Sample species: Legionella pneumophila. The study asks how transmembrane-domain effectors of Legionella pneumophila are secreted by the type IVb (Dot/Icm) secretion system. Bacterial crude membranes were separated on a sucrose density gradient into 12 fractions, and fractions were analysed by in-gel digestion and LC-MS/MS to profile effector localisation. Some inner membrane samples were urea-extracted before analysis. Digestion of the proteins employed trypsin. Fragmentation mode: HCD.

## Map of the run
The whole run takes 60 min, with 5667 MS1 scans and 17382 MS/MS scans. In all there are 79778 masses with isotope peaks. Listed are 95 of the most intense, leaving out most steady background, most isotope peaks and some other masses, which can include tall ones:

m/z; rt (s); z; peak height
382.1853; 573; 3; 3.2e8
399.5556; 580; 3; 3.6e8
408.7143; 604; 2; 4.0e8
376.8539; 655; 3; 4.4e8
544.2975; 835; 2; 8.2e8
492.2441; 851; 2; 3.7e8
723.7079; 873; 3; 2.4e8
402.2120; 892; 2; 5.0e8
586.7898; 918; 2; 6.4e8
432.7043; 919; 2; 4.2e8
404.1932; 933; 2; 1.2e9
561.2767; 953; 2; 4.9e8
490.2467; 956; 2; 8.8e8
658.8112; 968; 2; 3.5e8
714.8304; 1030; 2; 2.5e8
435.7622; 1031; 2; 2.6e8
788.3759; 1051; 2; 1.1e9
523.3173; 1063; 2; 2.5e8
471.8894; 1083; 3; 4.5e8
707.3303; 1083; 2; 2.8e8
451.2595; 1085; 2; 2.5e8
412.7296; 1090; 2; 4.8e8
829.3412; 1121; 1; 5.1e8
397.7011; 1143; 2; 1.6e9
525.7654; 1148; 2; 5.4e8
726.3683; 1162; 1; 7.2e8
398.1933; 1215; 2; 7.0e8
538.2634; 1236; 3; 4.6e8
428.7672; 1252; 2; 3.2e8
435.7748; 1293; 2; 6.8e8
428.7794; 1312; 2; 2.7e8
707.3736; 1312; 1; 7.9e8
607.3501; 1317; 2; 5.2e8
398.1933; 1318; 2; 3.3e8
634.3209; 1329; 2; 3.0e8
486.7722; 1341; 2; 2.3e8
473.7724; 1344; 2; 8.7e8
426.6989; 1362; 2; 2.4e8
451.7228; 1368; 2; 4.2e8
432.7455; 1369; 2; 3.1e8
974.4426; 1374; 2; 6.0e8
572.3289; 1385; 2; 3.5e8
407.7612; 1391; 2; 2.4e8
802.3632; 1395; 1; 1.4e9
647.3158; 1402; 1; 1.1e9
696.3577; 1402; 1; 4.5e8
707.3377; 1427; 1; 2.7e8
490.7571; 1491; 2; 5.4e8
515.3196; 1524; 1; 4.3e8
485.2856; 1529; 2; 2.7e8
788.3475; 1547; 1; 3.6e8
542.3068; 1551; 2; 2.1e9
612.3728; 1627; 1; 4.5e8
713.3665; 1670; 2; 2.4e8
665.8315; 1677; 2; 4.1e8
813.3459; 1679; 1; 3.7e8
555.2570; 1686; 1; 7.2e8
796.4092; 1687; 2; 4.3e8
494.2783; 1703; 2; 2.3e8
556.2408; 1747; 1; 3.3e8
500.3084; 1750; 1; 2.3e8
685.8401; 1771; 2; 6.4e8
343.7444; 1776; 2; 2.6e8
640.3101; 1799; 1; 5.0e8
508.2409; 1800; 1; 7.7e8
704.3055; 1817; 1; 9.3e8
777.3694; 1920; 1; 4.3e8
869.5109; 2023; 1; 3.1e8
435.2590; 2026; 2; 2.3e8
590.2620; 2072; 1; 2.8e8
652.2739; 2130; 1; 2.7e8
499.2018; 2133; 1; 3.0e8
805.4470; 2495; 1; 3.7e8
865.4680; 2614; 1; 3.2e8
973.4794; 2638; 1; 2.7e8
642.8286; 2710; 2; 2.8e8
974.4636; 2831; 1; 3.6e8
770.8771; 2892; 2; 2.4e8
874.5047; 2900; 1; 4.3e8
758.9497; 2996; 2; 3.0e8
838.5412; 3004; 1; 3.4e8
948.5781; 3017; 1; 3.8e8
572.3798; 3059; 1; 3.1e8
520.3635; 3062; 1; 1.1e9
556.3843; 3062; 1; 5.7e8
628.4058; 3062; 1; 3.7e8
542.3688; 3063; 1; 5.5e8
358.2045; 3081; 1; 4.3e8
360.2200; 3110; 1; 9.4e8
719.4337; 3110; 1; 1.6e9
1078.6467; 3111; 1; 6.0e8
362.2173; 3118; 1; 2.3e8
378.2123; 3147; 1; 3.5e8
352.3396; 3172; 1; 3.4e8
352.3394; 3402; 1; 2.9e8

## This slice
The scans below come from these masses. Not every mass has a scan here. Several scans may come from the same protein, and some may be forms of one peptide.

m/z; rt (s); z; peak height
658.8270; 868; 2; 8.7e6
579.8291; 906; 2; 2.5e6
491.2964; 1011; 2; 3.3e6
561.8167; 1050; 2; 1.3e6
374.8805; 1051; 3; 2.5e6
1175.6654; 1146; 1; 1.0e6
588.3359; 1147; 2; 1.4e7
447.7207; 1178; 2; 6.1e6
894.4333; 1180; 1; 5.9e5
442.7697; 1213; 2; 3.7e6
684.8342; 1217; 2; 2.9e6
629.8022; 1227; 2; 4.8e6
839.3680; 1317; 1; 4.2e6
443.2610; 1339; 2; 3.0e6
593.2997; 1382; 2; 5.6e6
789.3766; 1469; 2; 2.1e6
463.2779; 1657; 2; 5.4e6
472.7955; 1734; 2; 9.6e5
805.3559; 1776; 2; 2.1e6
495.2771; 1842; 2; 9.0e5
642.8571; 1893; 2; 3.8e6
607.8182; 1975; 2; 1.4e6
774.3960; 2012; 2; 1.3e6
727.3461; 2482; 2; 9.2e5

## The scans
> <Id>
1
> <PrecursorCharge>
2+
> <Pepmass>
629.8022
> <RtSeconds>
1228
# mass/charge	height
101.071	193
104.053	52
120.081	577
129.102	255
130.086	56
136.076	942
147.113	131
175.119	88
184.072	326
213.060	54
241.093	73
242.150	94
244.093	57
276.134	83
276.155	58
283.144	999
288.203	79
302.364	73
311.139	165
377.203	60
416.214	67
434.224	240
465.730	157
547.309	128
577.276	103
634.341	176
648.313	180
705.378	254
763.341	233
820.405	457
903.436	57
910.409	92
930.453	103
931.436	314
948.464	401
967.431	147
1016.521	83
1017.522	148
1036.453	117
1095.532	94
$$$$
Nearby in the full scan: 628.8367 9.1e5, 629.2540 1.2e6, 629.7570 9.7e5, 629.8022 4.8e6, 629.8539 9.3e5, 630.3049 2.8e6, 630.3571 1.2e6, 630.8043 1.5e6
Match: YFQDASLGTEK [confident, 99%]
Source protein: Inosine-5'-monophosphate dehydrogenase (guaB, A0A2S6EYA9)
Peak annotations: 101.071 = imm. Q | 120.081 = imm. F | 129.102 = y1-H2O+ | 130.086 = y1-NH3+ | 136.076 = imm. Y | 147.113 = y1+ | 244.093 = int QD | 276.134 = int FQ | 276.155 = y2+ | 283.144 = a2+ | 311.139 = b2+ | 377.203 = y3+ | 416.214 = y4-H2O+ | 434.224 = y4+ | 465.730 = y9-H2O++ | 547.309 = y5+ | 634.341 = y6+ | 705.378 = y7+ | 820.405 = y8+ | 930.453 = y9-H2O+ | 931.436 = y9-NH3+ | 948.464 = y9+ | 1095.532 = y10+

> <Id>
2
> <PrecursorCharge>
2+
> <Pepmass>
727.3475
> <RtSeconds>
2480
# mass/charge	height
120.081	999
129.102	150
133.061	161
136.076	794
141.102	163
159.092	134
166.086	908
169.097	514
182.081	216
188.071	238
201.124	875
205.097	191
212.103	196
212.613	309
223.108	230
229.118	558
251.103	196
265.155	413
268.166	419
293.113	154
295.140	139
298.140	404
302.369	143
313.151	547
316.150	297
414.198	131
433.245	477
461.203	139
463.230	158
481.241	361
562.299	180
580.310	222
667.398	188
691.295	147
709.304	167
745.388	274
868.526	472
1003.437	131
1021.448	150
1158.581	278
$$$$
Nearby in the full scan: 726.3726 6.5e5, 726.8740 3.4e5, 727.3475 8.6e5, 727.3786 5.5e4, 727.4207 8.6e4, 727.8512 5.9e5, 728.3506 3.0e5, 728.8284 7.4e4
Match: DLSYETPNTPAVF [confident, 99%]
Source protein: Protein-export protein SecB (secB, Q5ZT57)
Peak annotations: 120.081 = imm. F | 136.076 = imm. Y | 141.102 = int PA-CO | 166.086 = y1+ | 169.097 = int PA | 201.124 = a2+ | 212.103 = int PN | 223.108 = int SY-CO | 229.118 = b2+ | 251.103 = int SY | 265.155 = y2+ | 268.166 = int PAV | 293.113 = int YE | 295.140 = int TPN-H2O | 298.140 = b3-H2O+ | 313.151 = int TPN | 316.150 = b3+ | 414.198 = int TPNT | 433.245 = y4+ | 461.203 = b4-H2O+ | 481.241 = int PNTPA | 580.310 = int PNTPAV | 691.295 = b6-H2O+ | 709.304 = b6+ | 745.388 = y7+ | 1003.437 = b9-H2O+ | 1021.448 = b9+

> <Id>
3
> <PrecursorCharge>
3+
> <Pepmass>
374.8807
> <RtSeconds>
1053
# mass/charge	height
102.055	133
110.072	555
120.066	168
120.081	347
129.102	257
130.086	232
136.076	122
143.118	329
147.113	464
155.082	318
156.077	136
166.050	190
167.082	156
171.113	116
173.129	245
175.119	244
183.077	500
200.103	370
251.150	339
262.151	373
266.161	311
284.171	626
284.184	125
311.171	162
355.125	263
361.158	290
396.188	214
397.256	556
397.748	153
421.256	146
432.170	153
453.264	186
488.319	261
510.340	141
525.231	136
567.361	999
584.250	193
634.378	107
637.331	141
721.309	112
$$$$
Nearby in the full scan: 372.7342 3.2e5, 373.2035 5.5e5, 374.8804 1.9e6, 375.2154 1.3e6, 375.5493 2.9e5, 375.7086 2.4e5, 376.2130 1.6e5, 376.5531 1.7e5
Match: AQEGGLGIIHK [confident, 99%]
Source protein: Inosine-5'-monophosphate dehydrogenase (guaB, A0A2S6EYA9)
Peak annotations: 102.055 = imm. E | 110.072 = imm. H | 129.102 = y1-H2O+ | 130.086 = y1-NH3+ | 143.118 = int GL-CO | 147.113 = y1+ | 171.113 = int GL | 183.077 = b2-NH3+ | 200.103 = b2+ | 251.150 = int IH | 266.161 = y2-H2O+ | 284.171 = y2+ | 284.184 = y5++ | 397.256 = y3+ | 397.748 = y8++ | 421.256 = int GIIH | 453.264 = y9-H2O++ | 510.340 = y4+ | 567.361 = y5+

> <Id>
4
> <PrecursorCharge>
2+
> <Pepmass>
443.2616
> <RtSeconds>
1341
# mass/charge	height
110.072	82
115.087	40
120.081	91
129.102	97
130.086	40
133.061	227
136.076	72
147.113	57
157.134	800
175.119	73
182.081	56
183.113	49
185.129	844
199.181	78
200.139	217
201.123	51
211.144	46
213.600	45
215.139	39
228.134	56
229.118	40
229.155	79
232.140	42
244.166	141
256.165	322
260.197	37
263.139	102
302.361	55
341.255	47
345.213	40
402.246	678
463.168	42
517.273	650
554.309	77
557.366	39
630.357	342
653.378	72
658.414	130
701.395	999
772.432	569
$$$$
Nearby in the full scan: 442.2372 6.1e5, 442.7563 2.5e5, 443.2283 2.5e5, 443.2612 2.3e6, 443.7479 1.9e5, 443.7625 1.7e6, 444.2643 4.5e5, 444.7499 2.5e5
Match: IAAIDGIGR [confident, 99%]
Source protein: tRNA-2-methylthio-N(6)-dimethylallyladenosine synthase (miaB, Q5ZVV6)
Peak annotations: 157.134 = a2+ | 175.119 = y1+ | 185.129 = b2+ | 201.123 = int ID-CO | 228.134 = int GIG | 229.118 = int ID | 232.140 = y2+ | 256.165 = b3+ | 402.246 = y4+ | 517.273 = y5+ | 630.357 = y6+ | 701.395 = y7+ | 772.432 = y8+

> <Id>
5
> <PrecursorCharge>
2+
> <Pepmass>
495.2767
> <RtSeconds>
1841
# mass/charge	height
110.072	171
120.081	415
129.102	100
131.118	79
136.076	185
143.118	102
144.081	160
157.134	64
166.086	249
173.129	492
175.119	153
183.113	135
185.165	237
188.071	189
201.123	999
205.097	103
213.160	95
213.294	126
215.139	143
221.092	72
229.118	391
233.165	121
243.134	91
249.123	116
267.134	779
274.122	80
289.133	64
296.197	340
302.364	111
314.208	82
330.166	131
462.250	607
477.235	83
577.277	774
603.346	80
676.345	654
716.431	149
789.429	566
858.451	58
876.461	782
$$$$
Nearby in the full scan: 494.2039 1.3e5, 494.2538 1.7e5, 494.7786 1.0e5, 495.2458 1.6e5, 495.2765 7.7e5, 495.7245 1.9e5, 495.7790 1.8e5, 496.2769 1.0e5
Match: ISLVDGVMR [confident, 99%]
Source protein: Amino acid permease (I8Y58_000205, A0AAN5R3H8)
Peak annotations: 173.129 = a2+ | 175.119 = y1+ | 183.113 = b2-H2O+ | 185.165 = int LV-CO | 201.123 = b2+ | 213.160 = int LV | 289.133 = y2-NH3+ | 296.197 = b3-H2O+ | 314.208 = b3+ | 330.166 = y6-NH3++ | 462.250 = y4+ | 577.277 = y5+ | 676.345 = y6+ | 789.429 = y7+ | 858.451 = y8-H2O+ | 876.461 = y8+

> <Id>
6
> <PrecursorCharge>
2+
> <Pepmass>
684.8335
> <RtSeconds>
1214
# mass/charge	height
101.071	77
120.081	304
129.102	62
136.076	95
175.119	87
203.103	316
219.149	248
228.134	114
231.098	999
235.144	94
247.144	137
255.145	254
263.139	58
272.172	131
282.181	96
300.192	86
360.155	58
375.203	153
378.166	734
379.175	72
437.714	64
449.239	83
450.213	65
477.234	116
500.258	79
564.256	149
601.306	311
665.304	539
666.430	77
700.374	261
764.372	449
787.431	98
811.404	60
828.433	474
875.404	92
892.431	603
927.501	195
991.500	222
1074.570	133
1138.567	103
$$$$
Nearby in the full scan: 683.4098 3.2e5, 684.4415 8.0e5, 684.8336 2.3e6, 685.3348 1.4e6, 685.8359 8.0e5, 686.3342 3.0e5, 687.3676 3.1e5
Match: TEFVQVTNAGM(+15.99)R [confident, 99%]
Source protein: Inosine-5'-monophosphate dehydrogenase (guaB, A0A2S6EYA9)
Peak annotations: 101.071 = imm. Q | 120.081 = imm. F | 175.119 = y1+ | 203.103 = a2+ | 219.149 = int FV-CO | 228.134 = int VQ | 231.098 = b2+ | 247.144 = int FV | 360.155 = b3-H2O+ | 375.203 = int FVQ | 378.166 = b3+ | 379.175 = y3+ | 437.714 = y8-H2O++ | 449.239 = a4+ | 450.213 = y4+ | 477.234 = b4+ | 500.258 = y5-CH4SO+ | 564.256 = y5+ | 601.306 = y6-CH4SO+ | 665.304 = y6+ | 700.374 = y7-CH4SO+ | 764.372 = y7+ | 828.433 = y8-CH4SO+ | 875.404 = y8-NH3+ | 892.431 = y8+ | 927.501 = y9-CH4SO+ | 991.500 = y9+ | 1074.570 = y10-CH4SO+ | 1138.567 = y10+

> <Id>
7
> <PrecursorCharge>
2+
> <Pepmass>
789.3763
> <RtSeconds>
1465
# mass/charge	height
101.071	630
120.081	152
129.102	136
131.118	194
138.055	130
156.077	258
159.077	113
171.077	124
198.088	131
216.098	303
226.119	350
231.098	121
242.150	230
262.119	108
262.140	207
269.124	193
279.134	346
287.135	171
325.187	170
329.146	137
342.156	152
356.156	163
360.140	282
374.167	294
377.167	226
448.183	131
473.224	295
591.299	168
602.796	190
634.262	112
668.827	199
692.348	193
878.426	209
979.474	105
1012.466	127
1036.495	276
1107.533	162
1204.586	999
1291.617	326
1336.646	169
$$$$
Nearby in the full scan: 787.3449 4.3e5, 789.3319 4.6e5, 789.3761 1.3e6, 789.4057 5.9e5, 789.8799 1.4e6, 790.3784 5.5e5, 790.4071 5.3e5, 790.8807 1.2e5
Match: ASQSPAGTWTTIDDK [confident, 99%]
Source protein: DUF2147 domain-containing protein (JBJ86_09420, A0A129G507)
Peak annotations: 101.071 = imm. Q | 129.102 = y1-H2O+ | 159.077 = b2+ | 198.088 = int SQ-H2O | 216.098 = int SQ | 226.119 = int PAG | 262.140 = y2+ | 269.124 = b3-H2O+ | 287.135 = b3+ | 356.156 = b4-H2O+ | 360.140 = y3-NH3+ | 374.167 = b4+ | 377.167 = y3+ | 473.224 = y4-NH3+ | 591.299 = y5+ | 602.796 = y11++ | 692.348 = y6+ | 878.426 = y7+ | 979.474 = y8+ | 1036.495 = y9+ | 1107.533 = y10+ | 1204.586 = y11+ | 1291.617 = y12+

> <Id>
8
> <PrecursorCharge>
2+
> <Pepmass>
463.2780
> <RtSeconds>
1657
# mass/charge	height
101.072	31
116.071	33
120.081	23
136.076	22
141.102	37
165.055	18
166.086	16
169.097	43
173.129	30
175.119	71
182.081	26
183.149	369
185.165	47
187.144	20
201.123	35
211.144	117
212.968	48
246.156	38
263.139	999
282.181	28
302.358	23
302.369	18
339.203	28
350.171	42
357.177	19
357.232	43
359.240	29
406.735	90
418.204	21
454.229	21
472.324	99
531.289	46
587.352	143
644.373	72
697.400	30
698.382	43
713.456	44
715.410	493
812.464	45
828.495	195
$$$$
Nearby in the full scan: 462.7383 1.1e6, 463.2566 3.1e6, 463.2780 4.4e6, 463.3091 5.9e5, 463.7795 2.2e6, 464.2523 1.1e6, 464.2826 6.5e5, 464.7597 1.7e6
Match: LPALLNER [probable, 95%]
Source protein: tRNA-2-methylthio-N(6)-dimethylallyladenosine synthase (miaB, Q5ZVV6)
Peak annotations: 175.119 = y1+ | 183.149 = a2+ | 211.144 = b2+ | 282.181 = b3+ | 357.177 = int LNE | 406.735 = y7++ | 418.204 = y3+ | 531.289 = y4+ | 644.373 = y5+ | 697.400 = y6-H2O+ | 698.382 = y6-NH3+ | 715.410 = y6+ | 812.464 = y7+
Likely interfering peptide: PLQDLIAR, charge 2, m/z 463.28; its peaks: 246.156 = y2+ | 339.203 = b3+ | 359.240 = y3+ | 454.229 = b4+ | 472.324 = y4+ | 587.352 = y5+ | 828.495 = y7+

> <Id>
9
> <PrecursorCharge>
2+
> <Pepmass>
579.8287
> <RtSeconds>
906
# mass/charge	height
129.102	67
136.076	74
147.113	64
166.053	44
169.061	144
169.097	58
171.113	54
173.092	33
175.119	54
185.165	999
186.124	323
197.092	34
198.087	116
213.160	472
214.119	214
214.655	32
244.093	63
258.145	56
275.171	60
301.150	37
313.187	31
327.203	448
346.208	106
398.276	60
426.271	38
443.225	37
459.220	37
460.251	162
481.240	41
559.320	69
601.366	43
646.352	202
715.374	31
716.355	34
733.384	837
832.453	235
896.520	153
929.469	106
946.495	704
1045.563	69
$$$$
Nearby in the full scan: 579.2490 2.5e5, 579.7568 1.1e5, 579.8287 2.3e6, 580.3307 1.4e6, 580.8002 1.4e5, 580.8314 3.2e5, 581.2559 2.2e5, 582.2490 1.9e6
Match: IVNVSSVNAQK [confident, 99%]
Source protein: Acetoacetyl-CoA reductase (C3928_03470, A0A2S6F645)
Peak annotations: 129.102 = y1-H2O+ | 147.113 = y1+ | 185.165 = a2+ | 186.124 = int VN-CO | 213.160 = b2+ | 214.119 = int VN | 258.145 = y2-NH3+ | 275.171 = y2+ | 301.150 = int NVS | 313.187 = int VNV | 327.203 = b3+ | 346.208 = y3+ | 398.276 = a4+ | 426.271 = b4+ | 443.225 = y4-NH3+ | 460.251 = y4+ | 559.320 = y5+ | 646.352 = y6+ | 715.374 = y7-H2O+ | 716.355 = y7-NH3+ | 733.384 = y7+ | 832.453 = y8+ | 929.469 = y9-NH3+ | 946.495 = y9+ | 1045.563 = y10+

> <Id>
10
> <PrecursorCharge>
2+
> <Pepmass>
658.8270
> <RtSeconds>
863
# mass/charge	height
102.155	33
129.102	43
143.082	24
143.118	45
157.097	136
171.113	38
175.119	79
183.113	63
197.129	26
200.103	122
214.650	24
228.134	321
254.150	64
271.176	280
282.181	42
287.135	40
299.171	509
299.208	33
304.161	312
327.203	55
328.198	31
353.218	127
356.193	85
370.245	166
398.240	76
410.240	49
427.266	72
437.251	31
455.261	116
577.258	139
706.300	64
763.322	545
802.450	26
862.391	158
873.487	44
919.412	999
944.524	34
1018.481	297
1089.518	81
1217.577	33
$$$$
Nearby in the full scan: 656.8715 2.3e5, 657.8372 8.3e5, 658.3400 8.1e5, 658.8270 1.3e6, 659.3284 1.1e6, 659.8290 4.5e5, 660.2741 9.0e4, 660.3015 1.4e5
Match: VGAAVGVGEGTDER [confident, 99%]
Source protein: Inosine-5'-monophosphate dehydrogenase (guaB, A0A2S6EYA9)
Peak annotations: 129.102 = a2+ | 143.082 = int AA | 143.118 = int AV-CO | 157.097 = b2+ | 171.113 = int AV | 175.119 = y1+ | 200.103 = int GAA | 228.134 = b3+ | 271.176 = a4+ | 287.135 = y2-NH3+ | 299.171 = b4+ | 304.161 = y2+ | 327.203 = int AVGV | 370.245 = a5+ | 398.240 = b5+ | 427.266 = a6+ | 437.251 = b6-H2O+ | 455.261 = b6+ | 577.258 = y5+ | 706.300 = y6+ | 763.322 = y7+ | 862.391 = y8+ | 919.412 = y9+ | 1018.481 = y10+ | 1089.518 = y11+ | 1217.577 = y13+

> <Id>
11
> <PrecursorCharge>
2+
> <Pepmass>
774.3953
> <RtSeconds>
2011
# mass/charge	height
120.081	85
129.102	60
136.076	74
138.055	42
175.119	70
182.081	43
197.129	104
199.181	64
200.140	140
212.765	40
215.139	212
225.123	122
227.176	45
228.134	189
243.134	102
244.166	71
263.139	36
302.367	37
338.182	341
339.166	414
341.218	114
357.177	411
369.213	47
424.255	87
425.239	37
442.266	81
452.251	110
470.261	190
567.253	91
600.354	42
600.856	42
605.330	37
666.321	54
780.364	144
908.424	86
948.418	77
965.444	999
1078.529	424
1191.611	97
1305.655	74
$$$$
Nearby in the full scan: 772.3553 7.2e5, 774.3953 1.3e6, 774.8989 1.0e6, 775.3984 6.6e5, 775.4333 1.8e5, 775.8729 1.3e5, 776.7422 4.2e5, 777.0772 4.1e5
Match: EINLLGQNVNDYR [confident, 99%]
Source protein: tRNA-2-methylthio-N(6)-dimethylallyladenosine synthase (miaB, Q5ZVV6)
Peak annotations: 136.076 = imm. Y | 175.119 = y1+ | 199.181 = int LL-CO | 200.140 = int IN-CO | 215.139 = a2+ | 225.123 = b2-H2O+ | 227.176 = int LL | 228.134 = int IN | 243.134 = b2+ | 338.182 = y2+ | 339.166 = b3-H2O+ | 341.218 = int INL | 357.177 = b3+ | 442.266 = a4+ | 452.251 = b4-H2O+ | 470.261 = b4+ | 567.253 = y4+ | 666.321 = y5+ | 780.364 = y6+ | 908.424 = y7+ | 948.418 = y8-NH3+ | 965.444 = y8+ | 1078.529 = y9+ | 1191.611 = y10+ | 1305.655 = y11+

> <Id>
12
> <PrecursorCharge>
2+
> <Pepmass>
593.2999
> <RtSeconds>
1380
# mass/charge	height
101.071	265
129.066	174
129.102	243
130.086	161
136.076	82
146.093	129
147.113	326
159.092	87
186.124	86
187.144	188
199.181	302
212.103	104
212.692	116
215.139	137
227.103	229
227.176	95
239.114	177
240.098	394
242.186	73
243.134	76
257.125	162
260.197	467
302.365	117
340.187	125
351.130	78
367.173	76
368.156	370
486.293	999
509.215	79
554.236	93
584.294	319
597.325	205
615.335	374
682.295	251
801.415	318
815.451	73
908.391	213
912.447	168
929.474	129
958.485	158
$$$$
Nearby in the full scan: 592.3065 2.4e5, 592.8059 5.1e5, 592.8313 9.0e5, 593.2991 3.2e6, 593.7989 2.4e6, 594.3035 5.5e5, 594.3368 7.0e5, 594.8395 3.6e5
Match: QQQWEPELK [confident, 99%]
Source protein: Protein-export protein SecB (secB, Q5ZT57)
Peak annotations: 101.071 = a1+ | 129.102 = y1-H2O+ | 130.086 = y1-NH3+ | 147.113 = y1+ | 159.092 = imm. W | 215.139 = int EL-CO | 227.103 = int EP | 239.114 = b2-H2O+ | 240.098 = b2-NH3+ | 242.186 = y2-H2O+ | 243.134 = int EL | 257.125 = b2+ | 260.197 = y2+ | 340.187 = int PEL | 367.173 = b3-H2O+ | 368.156 = b3-NH3+ | 486.293 = y4+ | 554.236 = b4-NH3+ | 584.294 = precursor-H2O++ | 597.325 = y5-H2O+ | 615.335 = y5+ | 682.295 = b5-H2O+ | 801.415 = y6+ | 908.391 = b7-H2O+ | 912.447 = y7-NH3+ | 929.474 = y7+

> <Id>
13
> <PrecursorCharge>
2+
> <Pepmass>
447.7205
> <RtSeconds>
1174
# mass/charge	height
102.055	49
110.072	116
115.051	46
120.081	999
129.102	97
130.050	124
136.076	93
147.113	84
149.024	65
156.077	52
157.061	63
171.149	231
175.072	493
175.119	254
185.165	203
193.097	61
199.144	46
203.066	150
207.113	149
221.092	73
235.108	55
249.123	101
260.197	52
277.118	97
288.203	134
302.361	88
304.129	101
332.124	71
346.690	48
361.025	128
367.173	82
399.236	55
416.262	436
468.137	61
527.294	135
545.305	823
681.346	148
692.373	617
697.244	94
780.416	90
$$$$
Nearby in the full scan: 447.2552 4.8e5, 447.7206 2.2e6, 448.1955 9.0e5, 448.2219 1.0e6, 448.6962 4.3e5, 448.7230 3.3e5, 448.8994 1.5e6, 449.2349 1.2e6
Match: DSFEQLR [confident, 99%]
Source protein: Inosine-5'-monophosphate dehydrogenase (guaB, A0A2S6EYA9)
Peak annotations: 102.055 = imm. E | 120.081 = imm. F | 175.072 = a2+ | 175.119 = y1+ | 203.066 = b2+ | 207.113 = int SF-CO | 235.108 = int SF | 249.123 = int FE-CO | 277.118 = int FE | 288.203 = y2+ | 332.124 = b3-H2O+ | 346.690 = y5++ | 399.236 = y3-NH3+ | 416.262 = y3+ | 527.294 = y4-H2O+ | 545.305 = y4+ | 692.373 = y5+

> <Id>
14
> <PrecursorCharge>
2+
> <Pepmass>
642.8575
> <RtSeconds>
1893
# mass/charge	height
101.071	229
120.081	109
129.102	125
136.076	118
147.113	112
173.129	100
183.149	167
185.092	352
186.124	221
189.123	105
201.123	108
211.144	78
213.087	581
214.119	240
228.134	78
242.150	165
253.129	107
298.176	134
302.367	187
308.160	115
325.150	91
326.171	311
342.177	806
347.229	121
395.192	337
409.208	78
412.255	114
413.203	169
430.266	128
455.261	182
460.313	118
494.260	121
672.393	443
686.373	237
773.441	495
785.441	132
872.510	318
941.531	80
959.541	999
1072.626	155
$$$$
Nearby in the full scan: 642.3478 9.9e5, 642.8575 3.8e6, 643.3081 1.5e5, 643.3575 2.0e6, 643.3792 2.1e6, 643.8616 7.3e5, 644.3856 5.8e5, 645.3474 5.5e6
Match: DPISVTPDLTVK [confident, 99%]
Source protein: Inosine-5'-monophosphate dehydrogenase (guaB, A0A2S6EYA9)
Peak annotations: 129.102 = y1-H2O+ | 147.113 = y1+ | 173.129 = int IS-CO | 183.149 = int PI-CO | 185.092 = a2+ | 201.123 = int IS | 211.144 = int PI | 213.087 = b2+ | 298.176 = a3+ | 308.160 = b3-H2O+ | 326.171 = b3+ | 347.229 = y3+ | 395.192 = b4-H2O+ | 413.203 = b4+ | 460.313 = y4+ | 494.260 = b5-H2O+ | 672.393 = y6+ | 773.441 = y7+ | 872.510 = y8+ | 941.531 = y9-H2O+ | 959.541 = y9+ | 1072.626 = y10+

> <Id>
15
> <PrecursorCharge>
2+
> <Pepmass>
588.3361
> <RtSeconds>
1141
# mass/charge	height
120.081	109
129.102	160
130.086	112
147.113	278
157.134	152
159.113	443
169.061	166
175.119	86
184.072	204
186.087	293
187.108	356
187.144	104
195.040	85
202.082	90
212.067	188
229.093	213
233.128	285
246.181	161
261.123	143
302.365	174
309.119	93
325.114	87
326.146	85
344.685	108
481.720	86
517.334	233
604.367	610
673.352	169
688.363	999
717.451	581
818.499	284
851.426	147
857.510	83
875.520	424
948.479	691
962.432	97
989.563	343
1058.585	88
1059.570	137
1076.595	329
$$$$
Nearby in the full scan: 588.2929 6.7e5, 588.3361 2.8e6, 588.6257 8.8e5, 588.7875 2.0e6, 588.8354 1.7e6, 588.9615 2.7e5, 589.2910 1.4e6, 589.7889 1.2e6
Match: VSNGTLSGTIVK [confident, 99%]
Source protein: DUF2147 domain-containing protein (JBJ86_09420, A0A129G507)
Peak annotations: 129.102 = y1-H2O+ | 130.086 = y1-NH3+ | 147.113 = y1+ | 159.113 = a2+ | 184.072 = int SN-H2O | 187.108 = b2+ | 202.082 = int SN | 246.181 = y2+ | 517.334 = y5+ | 604.367 = y6+ | 717.451 = y7+ | 818.499 = y8+ | 857.510 = y9-H2O+ | 875.520 = y9+ | 989.563 = y10+ | 1058.585 = y11-H2O+ | 1059.570 = y11-NH3+ | 1076.595 = y11+

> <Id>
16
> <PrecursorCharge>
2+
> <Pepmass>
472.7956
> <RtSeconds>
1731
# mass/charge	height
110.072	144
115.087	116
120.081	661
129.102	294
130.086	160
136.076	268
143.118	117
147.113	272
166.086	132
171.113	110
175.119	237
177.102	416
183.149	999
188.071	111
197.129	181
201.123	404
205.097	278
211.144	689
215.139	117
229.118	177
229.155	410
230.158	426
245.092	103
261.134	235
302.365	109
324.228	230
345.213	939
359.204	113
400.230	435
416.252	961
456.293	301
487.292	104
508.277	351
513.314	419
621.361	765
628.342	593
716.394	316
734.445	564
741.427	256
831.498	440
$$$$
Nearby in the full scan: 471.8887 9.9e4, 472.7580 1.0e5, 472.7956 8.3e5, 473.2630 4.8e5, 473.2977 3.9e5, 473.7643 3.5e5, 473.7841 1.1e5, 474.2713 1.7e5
Match: IPILYPTK [confident, 99%]
Source protein: L,D-transpeptidase (C3928_10870, A0A2S6EWL2)
Peak annotations: 129.102 = y1-H2O+ | 130.086 = y1-NH3+ | 136.076 = imm. Y | 147.113 = y1+ | 183.149 = a2+ | 211.144 = b2+ | 324.228 = b3+ | 345.213 = y3+ | 416.252 = y7++ | 487.292 = int PILY | 508.277 = y4+ | 621.361 = y5+ | 734.445 = y6+ | 831.498 = y7+

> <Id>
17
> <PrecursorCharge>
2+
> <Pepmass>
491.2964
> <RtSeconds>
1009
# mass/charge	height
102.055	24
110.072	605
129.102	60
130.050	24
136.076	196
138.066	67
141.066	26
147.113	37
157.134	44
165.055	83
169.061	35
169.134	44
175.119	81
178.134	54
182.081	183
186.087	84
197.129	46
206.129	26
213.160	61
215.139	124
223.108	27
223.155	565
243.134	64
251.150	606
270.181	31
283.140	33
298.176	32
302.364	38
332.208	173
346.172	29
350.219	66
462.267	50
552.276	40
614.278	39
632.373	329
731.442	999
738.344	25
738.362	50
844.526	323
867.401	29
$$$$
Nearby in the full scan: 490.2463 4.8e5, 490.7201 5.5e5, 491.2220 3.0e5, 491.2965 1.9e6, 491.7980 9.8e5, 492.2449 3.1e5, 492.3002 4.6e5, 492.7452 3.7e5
Match: HLVGIVTSR [confident, 99%]
Source protein: Inosine-5'-monophosphate dehydrogenase (guaB, A0A2S6EYA9)
Peak annotations: 110.072 = imm. H | 175.119 = y1+ | 213.160 = int LV | 223.155 = a2+ | 251.150 = b2+ | 270.181 = int LVG | 332.208 = b3-H2O+ | 346.172 = y3-NH3+ | 350.219 = b3+ | 462.267 = y4+ | 632.373 = y6+ | 731.442 = y7+ | 844.526 = y8+

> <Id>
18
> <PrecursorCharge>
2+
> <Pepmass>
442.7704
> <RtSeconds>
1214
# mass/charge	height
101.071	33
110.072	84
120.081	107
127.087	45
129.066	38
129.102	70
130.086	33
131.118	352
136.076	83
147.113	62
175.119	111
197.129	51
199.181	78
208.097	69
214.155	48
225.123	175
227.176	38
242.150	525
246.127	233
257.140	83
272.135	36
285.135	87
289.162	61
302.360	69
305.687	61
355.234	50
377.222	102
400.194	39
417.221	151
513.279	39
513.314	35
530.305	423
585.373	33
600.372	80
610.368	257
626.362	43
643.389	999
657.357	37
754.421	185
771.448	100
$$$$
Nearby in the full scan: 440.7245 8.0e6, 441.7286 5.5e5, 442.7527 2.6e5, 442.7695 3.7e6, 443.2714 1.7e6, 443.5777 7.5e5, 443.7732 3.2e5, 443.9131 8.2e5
Match: LQILQNR [confident, 99%]
Source protein: tRNA-2-methylthio-N(6)-dimethylallyladenosine synthase (miaB, Q5ZVV6)
Peak annotations: 101.071 = imm. Q | 175.119 = y1+ | 199.181 = int IL-CO | 214.155 = a2+ | 225.123 = b2-NH3+ | 227.176 = int IL | 242.150 = b2+ | 257.140 = y4-NH3++ | 272.135 = y2-NH3+ | 289.162 = y2+ | 355.234 = b3+ | 400.194 = y3-NH3+ | 417.221 = y3+ | 513.279 = y4-NH3+ | 530.305 = y4+ | 626.362 = y5-NH3+ | 643.389 = y5+ | 754.421 = y6-NH3+ | 771.448 = y6+

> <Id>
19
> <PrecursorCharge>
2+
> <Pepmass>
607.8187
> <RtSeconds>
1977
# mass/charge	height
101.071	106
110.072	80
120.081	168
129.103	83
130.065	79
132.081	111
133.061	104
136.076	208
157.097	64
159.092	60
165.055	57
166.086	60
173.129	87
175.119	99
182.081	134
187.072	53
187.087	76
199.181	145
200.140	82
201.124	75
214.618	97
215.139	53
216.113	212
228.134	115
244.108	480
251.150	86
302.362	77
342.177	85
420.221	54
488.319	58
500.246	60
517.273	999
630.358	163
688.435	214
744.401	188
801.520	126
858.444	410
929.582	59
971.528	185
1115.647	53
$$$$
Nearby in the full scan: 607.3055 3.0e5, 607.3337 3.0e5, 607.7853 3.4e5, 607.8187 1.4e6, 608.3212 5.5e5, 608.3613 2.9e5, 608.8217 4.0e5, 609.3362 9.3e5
Match: GWLNNLPGSTR [confident, 99%]
Source protein: L,D-transpeptidase (C3928_10870, A0A2S6EWL2)
Peak annotations: 159.092 = imm. W | 175.119 = y1+ | 200.140 = int LN-CO | 216.113 = a2+ | 228.134 = int LN | 244.108 = b2+ | 342.177 = int LNN | 420.221 = y4+ | 500.246 = y5-NH3+ | 517.273 = y5+ | 630.358 = y6+ | 744.401 = y7+ | 858.444 = y8+ | 971.528 = y9+

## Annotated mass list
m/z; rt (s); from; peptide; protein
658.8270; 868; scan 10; VGAAVGVGEGTDER; guaB
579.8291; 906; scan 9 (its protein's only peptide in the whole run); IVNVSSVNAQK; Acetoacetyl-CoA reductase (A0A2S6F645) (rests on one peptide)
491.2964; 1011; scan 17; HLVGIVTSR; guaB
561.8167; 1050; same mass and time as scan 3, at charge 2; AQEGGLGIIHK; guaB
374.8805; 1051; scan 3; AQEGGLGIIHK; guaB
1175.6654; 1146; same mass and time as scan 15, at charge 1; VSNGTLSGTIVK; DUF2147 domain-containing protein (A0A129G507)
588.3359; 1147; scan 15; VSNGTLSGTIVK; DUF2147 domain-containing protein (A0A129G507)
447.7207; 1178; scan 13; DSFEQLR; guaB
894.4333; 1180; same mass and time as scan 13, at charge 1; DSFEQLR; guaB
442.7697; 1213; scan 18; LQILQNR; miaB
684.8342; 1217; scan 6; TEFVQVTNAGM(+15.99)R; guaB
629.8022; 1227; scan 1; YFQDASLGTEK; guaB
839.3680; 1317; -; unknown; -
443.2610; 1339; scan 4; IAAIDGIGR; miaB
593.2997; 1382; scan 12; QQQWEPELK; secB
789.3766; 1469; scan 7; ASQSPAGTWTTIDDK; DUF2147 domain-containing protein (A0A129G507)
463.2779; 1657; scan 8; LPALLNER; miaB
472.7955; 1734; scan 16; IPILYPTK; L,D-transpeptidase (A0A2S6EWL2)
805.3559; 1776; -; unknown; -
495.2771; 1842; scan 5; ISLVDGVMR; Amino acid permease (A0AAN5R3H8)
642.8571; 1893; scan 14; DPISVTPDLTVK; guaB
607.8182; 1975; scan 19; GWLNNLPGSTR; L,D-transpeptidase (A0A2S6EWL2)
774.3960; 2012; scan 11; EINLLGQNVNDYR; miaB
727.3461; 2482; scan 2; DLSYETPNTPAVF; secB

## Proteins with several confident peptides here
- Scans 1, 3, 6, 10, 13, 14 and 17: 7 peptides of Inosine-5'-monophosphate dehydrogenase (guaB, A0A2S6EYA9). These scans cover residues 63-73, 97-108, 129-137, 213-233, 403-413 and 459-470 of its 490 residues.
- Scans 2 and 12: 2 peptides of Protein-export protein SecB (secB, Q5ZT57). These scans cover residues 25-46 of its 162 residues.
- Scans 4, 8, 11 and 18: 4 peptides of tRNA-2-methylthio-N(6)-dimethylallyladenosine synthase (miaB, Q5ZVV6). These scans cover residues 111-118, 195-207, 225-233 and 362-368 of its 447 residues.
- Scans 7 and 15: 2 peptides of DUF2147 domain-containing protein (JBJ86_09420, A0A129G507). These scans cover residues 23-37 and 49-60 of its 144 residues.
- Scans 16 and 19: 2 peptides of L,D-transpeptidase (C3928_10870, A0A2S6EWL2). These scans cover residues 91-98 and 123-133 of its 162 residues.